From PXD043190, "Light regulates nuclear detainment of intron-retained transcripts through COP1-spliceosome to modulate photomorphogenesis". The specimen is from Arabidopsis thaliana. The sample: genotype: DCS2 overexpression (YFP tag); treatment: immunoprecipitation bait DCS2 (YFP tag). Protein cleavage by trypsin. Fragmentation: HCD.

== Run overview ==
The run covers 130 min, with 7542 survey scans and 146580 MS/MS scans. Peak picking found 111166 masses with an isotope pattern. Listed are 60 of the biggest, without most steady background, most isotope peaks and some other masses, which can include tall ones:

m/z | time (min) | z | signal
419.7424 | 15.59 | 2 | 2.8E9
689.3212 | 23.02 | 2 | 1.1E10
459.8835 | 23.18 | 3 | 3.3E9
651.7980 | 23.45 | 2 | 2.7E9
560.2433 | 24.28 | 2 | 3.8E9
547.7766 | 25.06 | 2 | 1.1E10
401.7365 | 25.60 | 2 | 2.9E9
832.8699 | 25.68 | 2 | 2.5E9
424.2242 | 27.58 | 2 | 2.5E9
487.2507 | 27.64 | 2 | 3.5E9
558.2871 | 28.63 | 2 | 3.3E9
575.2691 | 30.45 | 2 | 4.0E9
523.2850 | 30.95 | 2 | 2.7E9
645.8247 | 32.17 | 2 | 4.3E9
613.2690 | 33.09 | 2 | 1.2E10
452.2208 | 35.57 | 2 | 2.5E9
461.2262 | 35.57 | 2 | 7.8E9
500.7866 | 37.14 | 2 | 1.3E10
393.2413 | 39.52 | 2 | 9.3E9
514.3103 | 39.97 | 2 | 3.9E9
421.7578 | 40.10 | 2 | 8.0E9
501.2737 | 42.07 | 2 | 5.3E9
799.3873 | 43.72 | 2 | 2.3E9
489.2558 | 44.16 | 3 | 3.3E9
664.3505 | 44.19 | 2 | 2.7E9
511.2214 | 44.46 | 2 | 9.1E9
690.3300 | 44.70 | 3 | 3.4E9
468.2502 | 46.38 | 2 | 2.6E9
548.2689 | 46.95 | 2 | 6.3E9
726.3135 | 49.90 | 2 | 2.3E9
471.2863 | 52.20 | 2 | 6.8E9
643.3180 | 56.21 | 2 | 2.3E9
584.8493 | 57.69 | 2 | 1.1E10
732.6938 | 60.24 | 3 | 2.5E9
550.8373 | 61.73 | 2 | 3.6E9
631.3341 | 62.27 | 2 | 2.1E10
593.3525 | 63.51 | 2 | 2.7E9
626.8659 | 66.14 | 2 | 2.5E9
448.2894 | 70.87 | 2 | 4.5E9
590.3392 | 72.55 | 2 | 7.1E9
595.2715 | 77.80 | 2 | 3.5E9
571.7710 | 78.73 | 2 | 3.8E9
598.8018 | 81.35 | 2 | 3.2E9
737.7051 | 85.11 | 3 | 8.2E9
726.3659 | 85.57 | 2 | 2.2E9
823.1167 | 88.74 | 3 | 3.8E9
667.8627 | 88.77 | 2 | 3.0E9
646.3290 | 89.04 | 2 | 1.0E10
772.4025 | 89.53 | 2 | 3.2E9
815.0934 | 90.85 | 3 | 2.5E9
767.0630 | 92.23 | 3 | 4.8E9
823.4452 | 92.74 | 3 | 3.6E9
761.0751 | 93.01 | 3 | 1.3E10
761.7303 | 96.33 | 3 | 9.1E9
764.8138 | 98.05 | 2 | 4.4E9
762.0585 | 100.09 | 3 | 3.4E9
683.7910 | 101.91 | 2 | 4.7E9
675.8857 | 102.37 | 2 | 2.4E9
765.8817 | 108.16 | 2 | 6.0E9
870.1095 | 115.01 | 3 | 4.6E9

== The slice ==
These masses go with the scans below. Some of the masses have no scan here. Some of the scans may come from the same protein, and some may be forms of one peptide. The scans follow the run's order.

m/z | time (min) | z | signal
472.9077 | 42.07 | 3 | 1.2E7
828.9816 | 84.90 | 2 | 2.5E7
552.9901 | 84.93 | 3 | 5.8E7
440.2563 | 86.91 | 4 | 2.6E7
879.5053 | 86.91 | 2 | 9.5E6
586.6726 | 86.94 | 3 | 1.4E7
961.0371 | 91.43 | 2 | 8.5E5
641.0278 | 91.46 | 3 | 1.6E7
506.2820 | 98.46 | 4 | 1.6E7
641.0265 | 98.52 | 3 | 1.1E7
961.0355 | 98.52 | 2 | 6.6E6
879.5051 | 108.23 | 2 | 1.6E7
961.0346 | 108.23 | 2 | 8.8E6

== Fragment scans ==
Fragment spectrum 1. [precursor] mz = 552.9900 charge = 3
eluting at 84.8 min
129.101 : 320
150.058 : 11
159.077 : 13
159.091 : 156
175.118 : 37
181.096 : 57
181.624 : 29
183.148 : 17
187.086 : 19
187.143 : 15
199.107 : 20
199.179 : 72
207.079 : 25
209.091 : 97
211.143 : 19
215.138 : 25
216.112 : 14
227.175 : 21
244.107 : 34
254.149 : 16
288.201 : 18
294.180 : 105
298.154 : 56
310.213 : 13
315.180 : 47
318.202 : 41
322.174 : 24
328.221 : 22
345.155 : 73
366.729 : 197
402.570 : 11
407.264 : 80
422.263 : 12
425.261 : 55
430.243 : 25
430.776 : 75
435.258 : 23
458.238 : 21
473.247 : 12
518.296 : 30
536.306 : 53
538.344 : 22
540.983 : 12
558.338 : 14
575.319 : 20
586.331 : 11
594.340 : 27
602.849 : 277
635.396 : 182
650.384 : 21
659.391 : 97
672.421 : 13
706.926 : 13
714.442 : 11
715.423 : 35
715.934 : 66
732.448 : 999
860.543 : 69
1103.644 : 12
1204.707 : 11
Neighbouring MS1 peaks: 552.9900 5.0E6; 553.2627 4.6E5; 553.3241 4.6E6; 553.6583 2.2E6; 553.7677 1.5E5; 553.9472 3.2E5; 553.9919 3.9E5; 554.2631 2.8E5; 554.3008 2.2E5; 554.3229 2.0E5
Peptide call: EPLLTGWKPPLHIR, probability 0.99
From: DEAD-box ATP-dependent RNA helicase 35 (RH35, Q9LU46)
Annotation:
internal TG: 159.077
Imm-W: 159.091
y1: 175.118
internal PL-CO: 183.148
internal LT-CO: 187.143
a2: 199.107
internal LL-CO: 199.179
b2-H2O: 209.091
internal PL: 211.143
internal LT: 215.138
internal GW-CO: 216.112
internal LL: 227.175
internal GW: 244.107
y2: 288.201
internal LLT-H2O: 310.213
internal WK: 315.180
y5++: 318.202
b3-H2O: 322.174
internal LLT: 328.221
internal TGW: 345.155
y6++: 366.729
y7-NH3++: 422.263
y3: 425.261
y7++: 430.776
b4-H2O: 435.258
internal LTGW: 458.238
internal TGWK: 473.247
b5-H2O: 536.306
y4: 538.344
internal PPLHI: 558.338
y10-NH3++: 594.340
y10++: 602.849
y5: 635.396
y11-H2O++: 650.384
y11++: 659.391
y12-H2O++: 706.926
y6-NH3: 715.423
y12++: 715.934
y6: 732.448
y7: 860.543
y9: 1103.644

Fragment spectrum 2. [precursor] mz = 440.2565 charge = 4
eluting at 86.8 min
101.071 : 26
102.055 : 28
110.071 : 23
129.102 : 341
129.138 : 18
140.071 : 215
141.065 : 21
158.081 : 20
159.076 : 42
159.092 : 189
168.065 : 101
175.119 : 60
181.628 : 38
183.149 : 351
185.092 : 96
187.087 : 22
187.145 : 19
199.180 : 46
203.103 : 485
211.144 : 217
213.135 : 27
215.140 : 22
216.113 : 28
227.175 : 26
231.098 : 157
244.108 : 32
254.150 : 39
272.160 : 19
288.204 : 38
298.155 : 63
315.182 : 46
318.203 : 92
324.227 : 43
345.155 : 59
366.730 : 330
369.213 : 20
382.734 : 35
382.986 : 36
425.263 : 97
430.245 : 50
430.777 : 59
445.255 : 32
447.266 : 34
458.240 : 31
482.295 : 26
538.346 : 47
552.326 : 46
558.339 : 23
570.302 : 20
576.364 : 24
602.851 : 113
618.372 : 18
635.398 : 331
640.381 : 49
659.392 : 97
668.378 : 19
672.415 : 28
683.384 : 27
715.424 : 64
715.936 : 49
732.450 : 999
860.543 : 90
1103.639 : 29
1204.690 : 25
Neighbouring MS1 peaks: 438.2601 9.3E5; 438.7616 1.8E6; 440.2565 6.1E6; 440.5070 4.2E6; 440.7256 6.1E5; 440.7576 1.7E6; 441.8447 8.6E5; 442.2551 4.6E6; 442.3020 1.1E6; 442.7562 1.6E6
Against scan 1, the neutral mass is about 101.05 Da heavier. Shared peaks include that scan's y6, y6++, y7, y7++, y9, y10++, y11++ and y12++.
Peptide call: TEPLLTGWKPPLHIR, probability 0.99
From: DEAD-box ATP-dependent RNA helicase 35 (RH35, Q9LU46)
Annotation:
Imm-E: 102.055
Imm-H: 110.071
internal TG-H2O: 141.065
internal TG: 159.076
Imm-W: 159.092
y1: 175.119
internal PL-CO: 183.149
internal LT-CO: 187.145
internal LL-CO: 199.180
a2: 203.103
internal PL: 211.144
y3++: 213.135
internal LT: 215.140
internal GW-CO: 216.113
internal LL: 227.175
b2: 231.098
internal GW: 244.108
internal LTG-H2O: 254.150
internal LTG: 272.160
y2: 288.204
internal WK: 315.182
y5++: 318.203
internal PLL: 324.227
internal TGW: 345.155
y6++: 366.730
y13++++: 382.734
y13++++ iso1: 382.986
y3: 425.263
y7++: 430.777
internal PPLH: 445.255
internal LTGW: 458.240
internal PLLTG: 482.295
y4: 538.346
y9++: 552.326
internal PPLHI: 558.339
y10++: 602.851
y5-NH3: 618.372
y5: 635.398
y11++: 659.392
internal PLLTGW: 668.378
y6-NH3: 715.424
y12++: 715.936
y6: 732.450
y7: 860.543
y9: 1103.639
y10: 1204.690

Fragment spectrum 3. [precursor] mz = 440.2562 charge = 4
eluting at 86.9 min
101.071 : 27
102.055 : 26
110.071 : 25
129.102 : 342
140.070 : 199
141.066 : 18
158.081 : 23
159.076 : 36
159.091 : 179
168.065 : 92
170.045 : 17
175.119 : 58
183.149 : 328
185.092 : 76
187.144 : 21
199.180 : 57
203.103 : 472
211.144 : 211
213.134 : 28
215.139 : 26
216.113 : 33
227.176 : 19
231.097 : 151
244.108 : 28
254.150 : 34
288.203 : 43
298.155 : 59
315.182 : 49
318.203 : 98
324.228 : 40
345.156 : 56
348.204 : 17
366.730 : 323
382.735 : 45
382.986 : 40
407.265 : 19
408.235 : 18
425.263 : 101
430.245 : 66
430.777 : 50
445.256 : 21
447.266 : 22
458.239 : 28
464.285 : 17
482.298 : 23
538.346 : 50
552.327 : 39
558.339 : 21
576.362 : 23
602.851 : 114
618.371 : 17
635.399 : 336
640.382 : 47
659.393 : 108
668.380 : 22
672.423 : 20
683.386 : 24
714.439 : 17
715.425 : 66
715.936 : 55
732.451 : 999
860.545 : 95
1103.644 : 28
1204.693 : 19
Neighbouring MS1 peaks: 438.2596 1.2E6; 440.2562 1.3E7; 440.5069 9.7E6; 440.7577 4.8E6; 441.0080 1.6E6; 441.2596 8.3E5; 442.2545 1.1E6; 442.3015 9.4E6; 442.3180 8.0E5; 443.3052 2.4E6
Same precursor as scan 2 and at about the same time. The peaks in common include that scan's y7++, y9, y9++, y10, y10++, y11++, y12++ and y13++++.
Peptide call: TEPLLTGWKPPLHIR, probability 0.99
From: DEAD-box ATP-dependent RNA helicase 35 (RH35, Q9LU46)
Annotation:
Imm-E: 102.055
Imm-H: 110.071
internal TG-H2O: 141.066
internal TG: 159.076
Imm-W: 159.091
y1: 175.119
internal PL-CO: 183.149
internal LT-CO: 187.144
internal LL-CO: 199.180
a2: 203.103
internal PL: 211.144
y3++: 213.134
internal LT: 215.139
internal GW-CO: 216.113
internal LL: 227.176
b2: 231.097
internal GW: 244.108
y2: 288.203
internal WK: 315.182
y5++: 318.203
internal PLL: 324.228
internal TGW: 345.156
internal PLH: 348.204
y6++: 366.730
y13++++: 382.735
y13++++ iso1: 382.986
y3-NH3: 408.235
y3: 425.263
y7++: 430.777
internal PPLH: 445.256
internal LTGW: 458.239
internal PLLTG: 482.298
y4: 538.346
y9++: 552.327
internal PPLHI: 558.339
y10++: 602.851
y5-NH3: 618.371
y5: 635.399
y11++: 659.393
internal PLLTGW: 668.380
y6-NH3: 715.425
y12++: 715.936
y6: 732.451
y7: 860.545
y9: 1103.644
y10: 1204.693

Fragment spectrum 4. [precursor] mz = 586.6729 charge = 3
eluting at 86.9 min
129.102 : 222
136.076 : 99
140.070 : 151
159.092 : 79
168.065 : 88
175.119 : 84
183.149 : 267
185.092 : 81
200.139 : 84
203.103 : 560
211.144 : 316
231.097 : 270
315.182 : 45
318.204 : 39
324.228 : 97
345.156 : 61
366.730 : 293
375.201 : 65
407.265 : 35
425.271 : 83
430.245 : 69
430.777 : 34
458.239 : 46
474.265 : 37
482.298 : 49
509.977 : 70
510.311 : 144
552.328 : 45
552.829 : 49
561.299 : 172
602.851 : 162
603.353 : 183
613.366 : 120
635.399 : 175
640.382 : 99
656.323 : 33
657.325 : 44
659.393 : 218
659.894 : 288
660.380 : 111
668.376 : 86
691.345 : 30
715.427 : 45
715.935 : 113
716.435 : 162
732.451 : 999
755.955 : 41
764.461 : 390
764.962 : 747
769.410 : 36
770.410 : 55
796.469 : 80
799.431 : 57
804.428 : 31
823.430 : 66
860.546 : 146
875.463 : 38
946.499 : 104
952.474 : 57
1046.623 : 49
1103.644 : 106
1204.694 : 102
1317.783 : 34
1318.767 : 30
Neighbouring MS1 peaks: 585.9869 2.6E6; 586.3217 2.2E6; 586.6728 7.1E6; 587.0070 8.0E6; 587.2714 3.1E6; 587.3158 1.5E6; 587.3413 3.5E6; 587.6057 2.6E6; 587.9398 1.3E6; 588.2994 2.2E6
Same neutral mass as scan 2, at another charge and at about the same time. Recurring here: that scan's y7, y7++, y9, y9++, y10, y10++, y11++ and y12++.
Peptide call: TEPLLTGWKPPLHIR, probability 0.99
From: DEAD-box ATP-dependent RNA helicase 35 (RH35, Q9LU46)
Annotation:
Imm-W: 159.092
y1: 175.119
internal PL-CO: 183.149
a2: 203.103
internal PL: 211.144
b2: 231.097
internal WK: 315.182
y5++: 318.204
internal PLL: 324.228
internal TGW: 345.156
y6++: 366.730
y7++: 430.777
internal LTGW: 458.239
internal PLLTG: 482.298
y13+++: 509.977
y9++: 552.328
y9++ iso1: 552.829
y10++: 602.851
y10++ iso1: 603.353
y5: 635.399
y11++: 659.393
y11++ iso1: 659.894
internal PLLTGW: 668.376
y6-NH3: 715.427
y12++: 715.935
y12++ iso1: 716.435
y6: 732.451
y13-NH3++: 755.955
y13++: 764.461
y7: 860.546
y8: 1046.623
y9: 1103.644
y10: 1204.694
y11: 1317.783

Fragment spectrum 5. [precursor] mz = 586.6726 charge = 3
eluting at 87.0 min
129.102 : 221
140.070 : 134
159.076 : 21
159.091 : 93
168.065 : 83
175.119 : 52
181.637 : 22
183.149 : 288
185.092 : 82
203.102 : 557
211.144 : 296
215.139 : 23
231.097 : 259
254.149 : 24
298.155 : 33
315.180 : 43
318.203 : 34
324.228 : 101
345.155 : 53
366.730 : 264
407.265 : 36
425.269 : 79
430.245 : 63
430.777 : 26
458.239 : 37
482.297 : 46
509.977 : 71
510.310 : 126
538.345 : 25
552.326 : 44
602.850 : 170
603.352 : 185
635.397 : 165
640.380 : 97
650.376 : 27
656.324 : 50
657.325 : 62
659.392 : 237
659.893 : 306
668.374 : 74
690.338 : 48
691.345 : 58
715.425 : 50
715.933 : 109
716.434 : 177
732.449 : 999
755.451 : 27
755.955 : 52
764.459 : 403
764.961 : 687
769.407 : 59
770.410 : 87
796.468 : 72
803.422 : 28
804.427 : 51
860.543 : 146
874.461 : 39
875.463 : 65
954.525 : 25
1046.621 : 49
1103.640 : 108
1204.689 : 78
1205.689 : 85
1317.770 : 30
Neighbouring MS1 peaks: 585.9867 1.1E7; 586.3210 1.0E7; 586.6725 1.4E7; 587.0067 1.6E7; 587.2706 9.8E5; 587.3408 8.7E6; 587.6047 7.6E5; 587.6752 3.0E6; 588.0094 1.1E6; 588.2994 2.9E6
The same neutral mass as scan 3, in a different charge state and at about the same time. Shared peaks include that scan's y7, y7++, y9, y9++, y10, y10++, y11++ and y12++.
Peptide call: TEPLLTGWKPPLHIR, probability 0.99
From: DEAD-box ATP-dependent RNA helicase 35 (RH35, Q9LU46)
Annotation:
internal TG: 159.076
Imm-W: 159.091
y1: 175.119
internal PL-CO: 183.149
a2: 203.102
internal PL: 211.144
internal LT: 215.139
b2: 231.097
internal WK: 315.180
y5++: 318.203
internal PLL: 324.228
internal TGW: 345.155
y6++: 366.730
y7++: 430.777
internal LTGW: 458.239
internal PLLTG: 482.297
y13+++: 509.977
y13+++ iso1: 510.310
y4: 538.345
y9++: 552.326
y10++: 602.850
y10++ iso1: 603.352
y5: 635.397
y11++: 659.392
y11++ iso1: 659.893
internal PLLTGW: 668.374
y6-NH3: 715.425
y12++: 715.933
y12++ iso1: 716.434
y6: 732.449
y13-H2O++: 755.451
y13++: 764.459
y13++ iso1: 764.961
y7: 860.543
y8: 1046.621
y9: 1103.640
y10: 1204.689
y10 iso1: 1205.689
y11: 1317.770

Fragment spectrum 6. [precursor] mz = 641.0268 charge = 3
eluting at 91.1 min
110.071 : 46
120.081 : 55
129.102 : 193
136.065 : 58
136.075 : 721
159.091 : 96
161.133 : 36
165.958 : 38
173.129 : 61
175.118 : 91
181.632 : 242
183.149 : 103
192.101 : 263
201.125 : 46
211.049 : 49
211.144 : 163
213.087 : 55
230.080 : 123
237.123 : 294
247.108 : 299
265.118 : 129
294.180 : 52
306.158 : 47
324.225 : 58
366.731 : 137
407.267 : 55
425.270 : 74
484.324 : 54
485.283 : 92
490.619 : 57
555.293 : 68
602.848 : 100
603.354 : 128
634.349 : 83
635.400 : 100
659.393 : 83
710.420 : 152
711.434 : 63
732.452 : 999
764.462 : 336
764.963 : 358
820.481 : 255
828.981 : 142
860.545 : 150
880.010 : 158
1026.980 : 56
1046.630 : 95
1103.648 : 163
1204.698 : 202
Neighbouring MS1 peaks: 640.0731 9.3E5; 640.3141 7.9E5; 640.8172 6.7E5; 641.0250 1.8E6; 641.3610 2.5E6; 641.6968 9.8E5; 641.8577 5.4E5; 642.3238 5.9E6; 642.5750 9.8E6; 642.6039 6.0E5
Compared with scan 2, the neutral mass is about 163.06 Da heavier. Shared peaks include scan 2's y5, y6, y6++, y7, y9, y10, y10++ and y11++.
Peptide call: YTEPLLTGWKPPLHIR, probability 0.99
From: DEAD-box ATP-dependent RNA helicase 35 (RH35, Q9LU46)
Annotation:
Imm-H: 110.071
Imm-Y: 136.075
Imm-W: 159.091
y1: 175.118
internal PL-CO: 183.149
internal PL: 211.144
a2: 237.123
b2-H2O: 247.108
b2: 265.118
y6++: 366.731
y10++: 602.848
y10++ iso1: 603.354
y5: 635.400
y11++: 659.393
y6: 732.452
y13++: 764.462
y13++ iso1: 764.963
y14-NH3++: 820.481
y14++: 828.981
y7: 860.545
y8: 1046.630
y9: 1103.648
y10: 1204.698

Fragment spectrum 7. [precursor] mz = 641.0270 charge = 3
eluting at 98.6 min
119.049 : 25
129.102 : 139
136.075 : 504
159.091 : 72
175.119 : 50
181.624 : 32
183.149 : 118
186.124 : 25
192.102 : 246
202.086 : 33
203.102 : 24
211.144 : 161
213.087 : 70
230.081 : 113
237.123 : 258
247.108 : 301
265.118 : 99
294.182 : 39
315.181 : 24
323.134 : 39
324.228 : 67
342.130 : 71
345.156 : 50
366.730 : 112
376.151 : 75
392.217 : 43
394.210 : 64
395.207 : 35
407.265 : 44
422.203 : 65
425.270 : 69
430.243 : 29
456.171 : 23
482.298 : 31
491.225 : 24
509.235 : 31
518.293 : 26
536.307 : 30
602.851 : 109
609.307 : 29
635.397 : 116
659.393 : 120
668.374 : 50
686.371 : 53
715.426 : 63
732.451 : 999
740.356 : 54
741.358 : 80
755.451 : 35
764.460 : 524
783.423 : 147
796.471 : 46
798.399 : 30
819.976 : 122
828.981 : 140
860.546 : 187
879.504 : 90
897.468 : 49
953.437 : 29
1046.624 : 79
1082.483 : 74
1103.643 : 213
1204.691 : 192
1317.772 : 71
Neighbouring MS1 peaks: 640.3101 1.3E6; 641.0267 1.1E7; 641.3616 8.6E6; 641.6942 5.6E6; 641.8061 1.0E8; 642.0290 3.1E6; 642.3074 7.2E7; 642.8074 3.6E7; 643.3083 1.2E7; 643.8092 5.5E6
Same precursor as scan 6, but 7 min later. Recurring here: that scan's y7, y8, y9, y10, y10++, y11++, y13++ and y14++.
Peptide call: YTEPLLTGWKPPLHIR, probability 0.99
From: DEAD-box ATP-dependent RNA helicase 35 (RH35, Q9LU46)
Annotation:
Imm-Y: 136.075
Imm-W: 159.091
y1: 175.119
internal PL-CO: 183.149
internal PL: 211.144
a2: 237.123
b2-H2O: 247.108
b2: 265.118
internal WK: 315.181
internal PLL: 324.228
internal TGW: 345.156
y6++: 366.730
b3-H2O: 376.151
internal PLLTG: 482.298
y10++: 602.851
y5: 635.397
y11++: 659.393
internal PLLTGW: 668.374
y6-NH3: 715.426
y6: 732.451
y13-H2O++: 755.451
y13++: 764.460
y14-H2O++: 819.976
y14++: 828.981
y7: 860.546
y15++: 879.504
y8: 1046.624
y9: 1103.643
y10: 1204.691
y11: 1317.772

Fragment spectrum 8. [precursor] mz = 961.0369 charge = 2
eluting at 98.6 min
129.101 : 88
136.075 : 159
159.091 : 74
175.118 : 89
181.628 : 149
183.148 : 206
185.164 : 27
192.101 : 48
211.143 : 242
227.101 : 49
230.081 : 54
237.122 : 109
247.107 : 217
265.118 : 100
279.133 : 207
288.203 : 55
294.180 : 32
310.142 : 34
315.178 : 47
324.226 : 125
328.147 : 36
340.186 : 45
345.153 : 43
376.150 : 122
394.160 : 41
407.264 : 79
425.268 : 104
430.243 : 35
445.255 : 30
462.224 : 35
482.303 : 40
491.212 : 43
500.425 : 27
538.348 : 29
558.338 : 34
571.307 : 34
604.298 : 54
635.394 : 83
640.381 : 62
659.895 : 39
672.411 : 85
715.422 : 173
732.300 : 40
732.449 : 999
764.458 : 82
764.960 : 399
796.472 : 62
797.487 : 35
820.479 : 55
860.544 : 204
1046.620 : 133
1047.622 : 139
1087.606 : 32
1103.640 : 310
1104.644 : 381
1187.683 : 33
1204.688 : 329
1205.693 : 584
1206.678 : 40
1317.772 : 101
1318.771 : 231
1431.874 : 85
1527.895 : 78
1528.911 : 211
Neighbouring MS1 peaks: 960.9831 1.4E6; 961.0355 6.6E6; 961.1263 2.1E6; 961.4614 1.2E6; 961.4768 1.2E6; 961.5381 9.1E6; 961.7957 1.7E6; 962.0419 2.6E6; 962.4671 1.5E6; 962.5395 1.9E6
The same neutral mass as scan 7, in a different charge state and at about the same time. Recurring here: scan 7's y5, y6, y7, y8, y9, y10, y11 and y13++.
Peptide call: YTEPLLTGWKPPLHIR, probability 0.99
From: DEAD-box ATP-dependent RNA helicase 35 (RH35, Q9LU46)
Annotation:
Imm-Y: 136.075
Imm-W: 159.091
y1: 175.118
internal PL-CO: 183.148
internal PL: 211.143
internal EP: 227.101
a2: 237.122
b2-H2O: 247.107
b2: 265.118
y2: 288.203
internal WK: 315.178
internal PLL: 324.226
internal TEP: 328.147
internal EPL: 340.186
internal TGW: 345.153
b3-H2O: 376.150
b3: 394.160
internal PPLH: 445.255
b4: 491.212
y4: 538.348
internal PPLHI: 558.338
b5: 604.298
y5: 635.394
y6-NH3: 715.422
y6: 732.449
y13++: 764.458
y7: 860.544
y8: 1046.620
y8 iso1: 1047.622
y9: 1103.640
y9 iso1: 1104.644
y10: 1204.688
y11: 1317.772
y13: 1527.895

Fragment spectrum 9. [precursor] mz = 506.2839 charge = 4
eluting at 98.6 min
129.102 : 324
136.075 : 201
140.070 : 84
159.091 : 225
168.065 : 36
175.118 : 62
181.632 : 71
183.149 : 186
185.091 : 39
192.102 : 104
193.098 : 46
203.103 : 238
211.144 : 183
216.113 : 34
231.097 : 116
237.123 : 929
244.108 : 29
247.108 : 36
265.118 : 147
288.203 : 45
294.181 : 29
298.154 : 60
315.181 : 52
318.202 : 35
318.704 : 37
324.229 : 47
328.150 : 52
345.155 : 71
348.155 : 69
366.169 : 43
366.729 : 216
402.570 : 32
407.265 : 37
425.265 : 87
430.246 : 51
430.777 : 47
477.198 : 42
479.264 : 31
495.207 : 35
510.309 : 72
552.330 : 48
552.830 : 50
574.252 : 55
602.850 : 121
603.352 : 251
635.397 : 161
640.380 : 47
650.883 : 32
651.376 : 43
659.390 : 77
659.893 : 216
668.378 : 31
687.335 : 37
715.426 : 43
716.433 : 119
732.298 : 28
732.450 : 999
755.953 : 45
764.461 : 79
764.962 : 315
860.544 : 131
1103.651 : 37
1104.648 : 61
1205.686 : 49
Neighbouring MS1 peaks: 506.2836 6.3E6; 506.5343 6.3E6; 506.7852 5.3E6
Compared with scan 8, this peptide measures about 101.05 Da heavier. Recurring here: scan 8's y1, y2, y5, y6, y7, y9 and y13++. Moved by the same mass: that scan's b2 to 366.169 (b3 here), b3 to 495.207 (b4 here).
Peptide call: TYTEPLLTGWKPPLHIR, probability 0.99
From: DEAD-box ATP-dependent RNA helicase 35 (RH35, Q9LU46)
Annotation:
Imm-Y: 136.075
Imm-W: 159.091
y1: 175.118
internal PL-CO: 183.149
internal TE-CO: 203.103
internal PL: 211.144
internal GW-CO: 216.113
internal TE: 231.097
a2: 237.123
internal GW: 244.108
b2-H2O: 247.108
b2: 265.118
y2: 288.203
internal WK: 315.181
y5++: 318.202
internal PLL: 324.229
internal TEP: 328.150
internal TGW: 345.155
b3-H2O: 348.155
b3: 366.169
y6++: 366.729
y3: 425.265
y7++: 430.777
b4-H2O: 477.198
b4: 495.207
y9++: 552.330
y9++ iso1: 552.830
b5-H2O: 574.252
y10++: 602.850
y5: 635.397
y11-NH3++: 650.883
y11++: 659.390
internal PLLTGW: 668.378
b6-H2O: 687.335
y6-NH3: 715.426
y6: 732.450
y13-NH3++: 755.953
y13++: 764.461
y7: 860.544
y9: 1103.651

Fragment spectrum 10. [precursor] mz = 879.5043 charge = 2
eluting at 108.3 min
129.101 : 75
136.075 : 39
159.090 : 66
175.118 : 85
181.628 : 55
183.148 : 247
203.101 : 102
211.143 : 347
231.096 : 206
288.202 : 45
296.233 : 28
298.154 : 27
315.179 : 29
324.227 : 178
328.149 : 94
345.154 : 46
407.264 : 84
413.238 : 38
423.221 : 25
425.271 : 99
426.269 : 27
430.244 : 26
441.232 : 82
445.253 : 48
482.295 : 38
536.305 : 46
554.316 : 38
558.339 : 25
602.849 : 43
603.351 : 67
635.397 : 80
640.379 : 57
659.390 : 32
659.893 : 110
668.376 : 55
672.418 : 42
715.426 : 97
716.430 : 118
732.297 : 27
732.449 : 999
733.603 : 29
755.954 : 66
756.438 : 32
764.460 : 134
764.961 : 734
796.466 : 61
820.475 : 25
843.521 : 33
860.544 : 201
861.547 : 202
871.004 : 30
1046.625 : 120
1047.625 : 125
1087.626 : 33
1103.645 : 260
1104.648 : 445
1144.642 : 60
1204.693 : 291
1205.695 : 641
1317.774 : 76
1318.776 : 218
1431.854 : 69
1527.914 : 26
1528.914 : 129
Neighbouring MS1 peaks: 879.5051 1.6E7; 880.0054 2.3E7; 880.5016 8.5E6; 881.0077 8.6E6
Same neutral mass as scan 3, in a different charge state, but 21 min later. The peaks in common include that scan's y2, y5, y6, y7, y9, y10, y10++ and y11++.
Peptide call: TEPLLTGWKPPLHIR, probability 0.99
From: DEAD-box ATP-dependent RNA helicase 35 (RH35, Q9LU46)
Annotation:
Imm-W: 159.090
y1: 175.118
internal PL-CO: 183.148
a2: 203.101
internal PL: 211.143
b2: 231.096
y2: 288.202
internal WK: 315.179
internal PLL: 324.227
b3: 328.149
internal TGW: 345.154
a4: 413.238
b4-H2O: 423.221
internal PLLT: 425.271
b4: 441.232
internal PPLH: 445.253
internal PLLTG: 482.295
b5-H2O: 536.305
b5: 554.316
internal PPLHI: 558.339
y10++: 602.849
y5: 635.397
y11++: 659.390
internal PLLTGW: 668.376
y6-NH3: 715.426
y6: 732.449
y13++: 764.460
y14-NH3++: 820.475
y7-NH3: 843.521
y7: 860.544
y7 iso1: 861.547
y8: 1046.625
y8 iso1: 1047.625
y9: 1103.645
y10: 1204.693
y11: 1317.774
y13: 1527.914

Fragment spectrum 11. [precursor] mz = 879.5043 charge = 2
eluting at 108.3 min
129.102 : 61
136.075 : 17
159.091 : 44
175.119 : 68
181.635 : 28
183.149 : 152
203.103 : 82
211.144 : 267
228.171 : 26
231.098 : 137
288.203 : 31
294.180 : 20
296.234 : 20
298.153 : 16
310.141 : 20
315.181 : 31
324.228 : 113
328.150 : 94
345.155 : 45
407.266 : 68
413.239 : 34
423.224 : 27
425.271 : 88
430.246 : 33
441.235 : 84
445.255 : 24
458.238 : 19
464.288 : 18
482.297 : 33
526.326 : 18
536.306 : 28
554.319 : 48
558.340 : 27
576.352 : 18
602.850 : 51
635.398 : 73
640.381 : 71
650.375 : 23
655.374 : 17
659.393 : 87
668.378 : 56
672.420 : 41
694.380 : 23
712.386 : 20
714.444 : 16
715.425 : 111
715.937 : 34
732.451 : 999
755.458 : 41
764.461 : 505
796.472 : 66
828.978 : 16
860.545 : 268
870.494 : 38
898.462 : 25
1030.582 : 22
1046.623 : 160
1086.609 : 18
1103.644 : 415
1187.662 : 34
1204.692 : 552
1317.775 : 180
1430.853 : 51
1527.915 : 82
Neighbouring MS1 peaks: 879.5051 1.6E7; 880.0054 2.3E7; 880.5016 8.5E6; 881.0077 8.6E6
Same precursor as scan 10 and at about the same time. Recurring here: scan 10's y8, y9, y10, y10++, y11, y11++, y13 and y13++.
Peptide call: TEPLLTGWKPPLHIR, probability 0.99
From: DEAD-box ATP-dependent RNA helicase 35 (RH35, Q9LU46)
Annotation:
Imm-W: 159.091
y1: 175.119
internal PL-CO: 183.149
a2: 203.103
internal PL: 211.144
b2: 231.098
y2: 288.203
b3-H2O: 310.141
internal WK: 315.181
internal PLL: 324.228
b3: 328.150
internal TGW: 345.155
a4: 413.239
b4-H2O: 423.224
b4: 441.235
internal PPLH: 445.255
internal LTGW: 458.238
internal PLLTG: 482.297
a5: 526.326
b5-H2O: 536.306
b5: 554.319
internal PPLHI: 558.340
y10++: 602.850
y5: 635.398
y11++: 659.393
internal PLLTGW: 668.378
b7-H2O: 694.380
b7: 712.386
y6-NH3: 715.425
y12++: 715.937
y6: 732.451
y13-H2O++: 755.458
y13++: 764.461
y14++: 828.978
y7: 860.545
parent-H2O++: 870.494
b8: 898.462
y8: 1046.623
y9: 1103.644
y10-NH3: 1187.662
y10: 1204.692
y11: 1317.775
y12: 1430.853
y13: 1527.915

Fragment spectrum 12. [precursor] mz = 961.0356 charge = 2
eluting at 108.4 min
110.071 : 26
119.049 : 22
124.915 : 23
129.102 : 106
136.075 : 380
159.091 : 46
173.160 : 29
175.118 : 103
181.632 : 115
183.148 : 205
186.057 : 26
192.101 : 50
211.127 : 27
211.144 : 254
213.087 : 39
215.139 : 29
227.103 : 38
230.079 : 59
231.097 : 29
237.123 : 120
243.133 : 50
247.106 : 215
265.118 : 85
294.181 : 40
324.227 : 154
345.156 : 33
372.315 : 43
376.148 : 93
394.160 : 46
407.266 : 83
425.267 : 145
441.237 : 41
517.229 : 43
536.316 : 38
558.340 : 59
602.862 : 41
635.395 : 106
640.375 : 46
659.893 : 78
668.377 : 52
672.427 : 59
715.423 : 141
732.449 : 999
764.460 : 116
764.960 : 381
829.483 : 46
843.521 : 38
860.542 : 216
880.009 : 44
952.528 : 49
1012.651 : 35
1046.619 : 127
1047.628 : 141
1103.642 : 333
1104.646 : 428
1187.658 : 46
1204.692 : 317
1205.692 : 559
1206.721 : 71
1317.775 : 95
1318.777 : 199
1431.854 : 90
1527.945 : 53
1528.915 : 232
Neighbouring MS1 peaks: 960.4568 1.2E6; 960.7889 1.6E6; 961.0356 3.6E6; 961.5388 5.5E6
Same neutral mass as scan 6, in a different charge state, but 17 min later. Shared peaks include scan 6's y1, y5, y6, y7, y8, y9, y10 and y13++.
Peptide call: YTEPLLTGWKPPLHIR, probability 0.99
From: DEAD-box ATP-dependent RNA helicase 35 (RH35, Q9LU46)
Annotation:
Imm-H: 110.071
Imm-Y: 136.075
Imm-W: 159.091
y1: 175.118
internal PL-CO: 183.148
internal PL: 211.144
internal TE-H2O: 213.087
internal LT: 215.139
internal EP: 227.103
internal TE: 231.097
a2: 237.123
b2-H2O: 247.106
b2: 265.118
internal PLL: 324.227
internal TGW: 345.156
b3-H2O: 376.148
b3: 394.160
y3: 425.267
internal PPLHI: 558.340
y5: 635.395
internal PLLTGW: 668.377
y6-NH3: 715.423
y6: 732.449
y13++: 764.460
y7-NH3: 843.521
y7: 860.542
parent-NH3++: 952.528
y8: 1046.619
y8 iso1: 1047.628
y9: 1103.642
y9 iso1: 1104.646
y10-NH3: 1187.658
y10: 1204.692
y11: 1317.775

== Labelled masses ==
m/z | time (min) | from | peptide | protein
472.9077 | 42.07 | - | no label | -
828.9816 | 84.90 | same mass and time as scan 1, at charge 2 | EPLLTGWKPPLHIR | RH35
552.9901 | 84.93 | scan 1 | EPLLTGWKPPLHIR | RH35
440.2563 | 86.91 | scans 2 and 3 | TEPLLTGWKPPLHIR | RH35
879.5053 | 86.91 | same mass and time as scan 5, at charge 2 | TEPLLTGWKPPLHIR | RH35
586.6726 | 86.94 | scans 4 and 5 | TEPLLTGWKPPLHIR | RH35
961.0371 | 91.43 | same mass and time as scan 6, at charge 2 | YTEPLLTGWKPPLHIR | RH35
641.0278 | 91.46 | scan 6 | YTEPLLTGWKPPLHIR | RH35
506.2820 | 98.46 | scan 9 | TYTEPLLTGWKPPLHIR | RH35
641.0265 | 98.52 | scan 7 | YTEPLLTGWKPPLHIR | RH35
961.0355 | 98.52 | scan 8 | YTEPLLTGWKPPLHIR | RH35
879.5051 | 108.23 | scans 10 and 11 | TEPLLTGWKPPLHIR | RH35
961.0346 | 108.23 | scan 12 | YTEPLLTGWKPPLHIR | RH35

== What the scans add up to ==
- Scans 1, 2, 3, 4, 5, 6, 7, 8, 9, 10, 11 and 12: 4 peptides of DEAD-box ATP-dependent RNA helicase 35 (RH35, Q9LU46). These scans cover residues 102-118 of its 591 residues.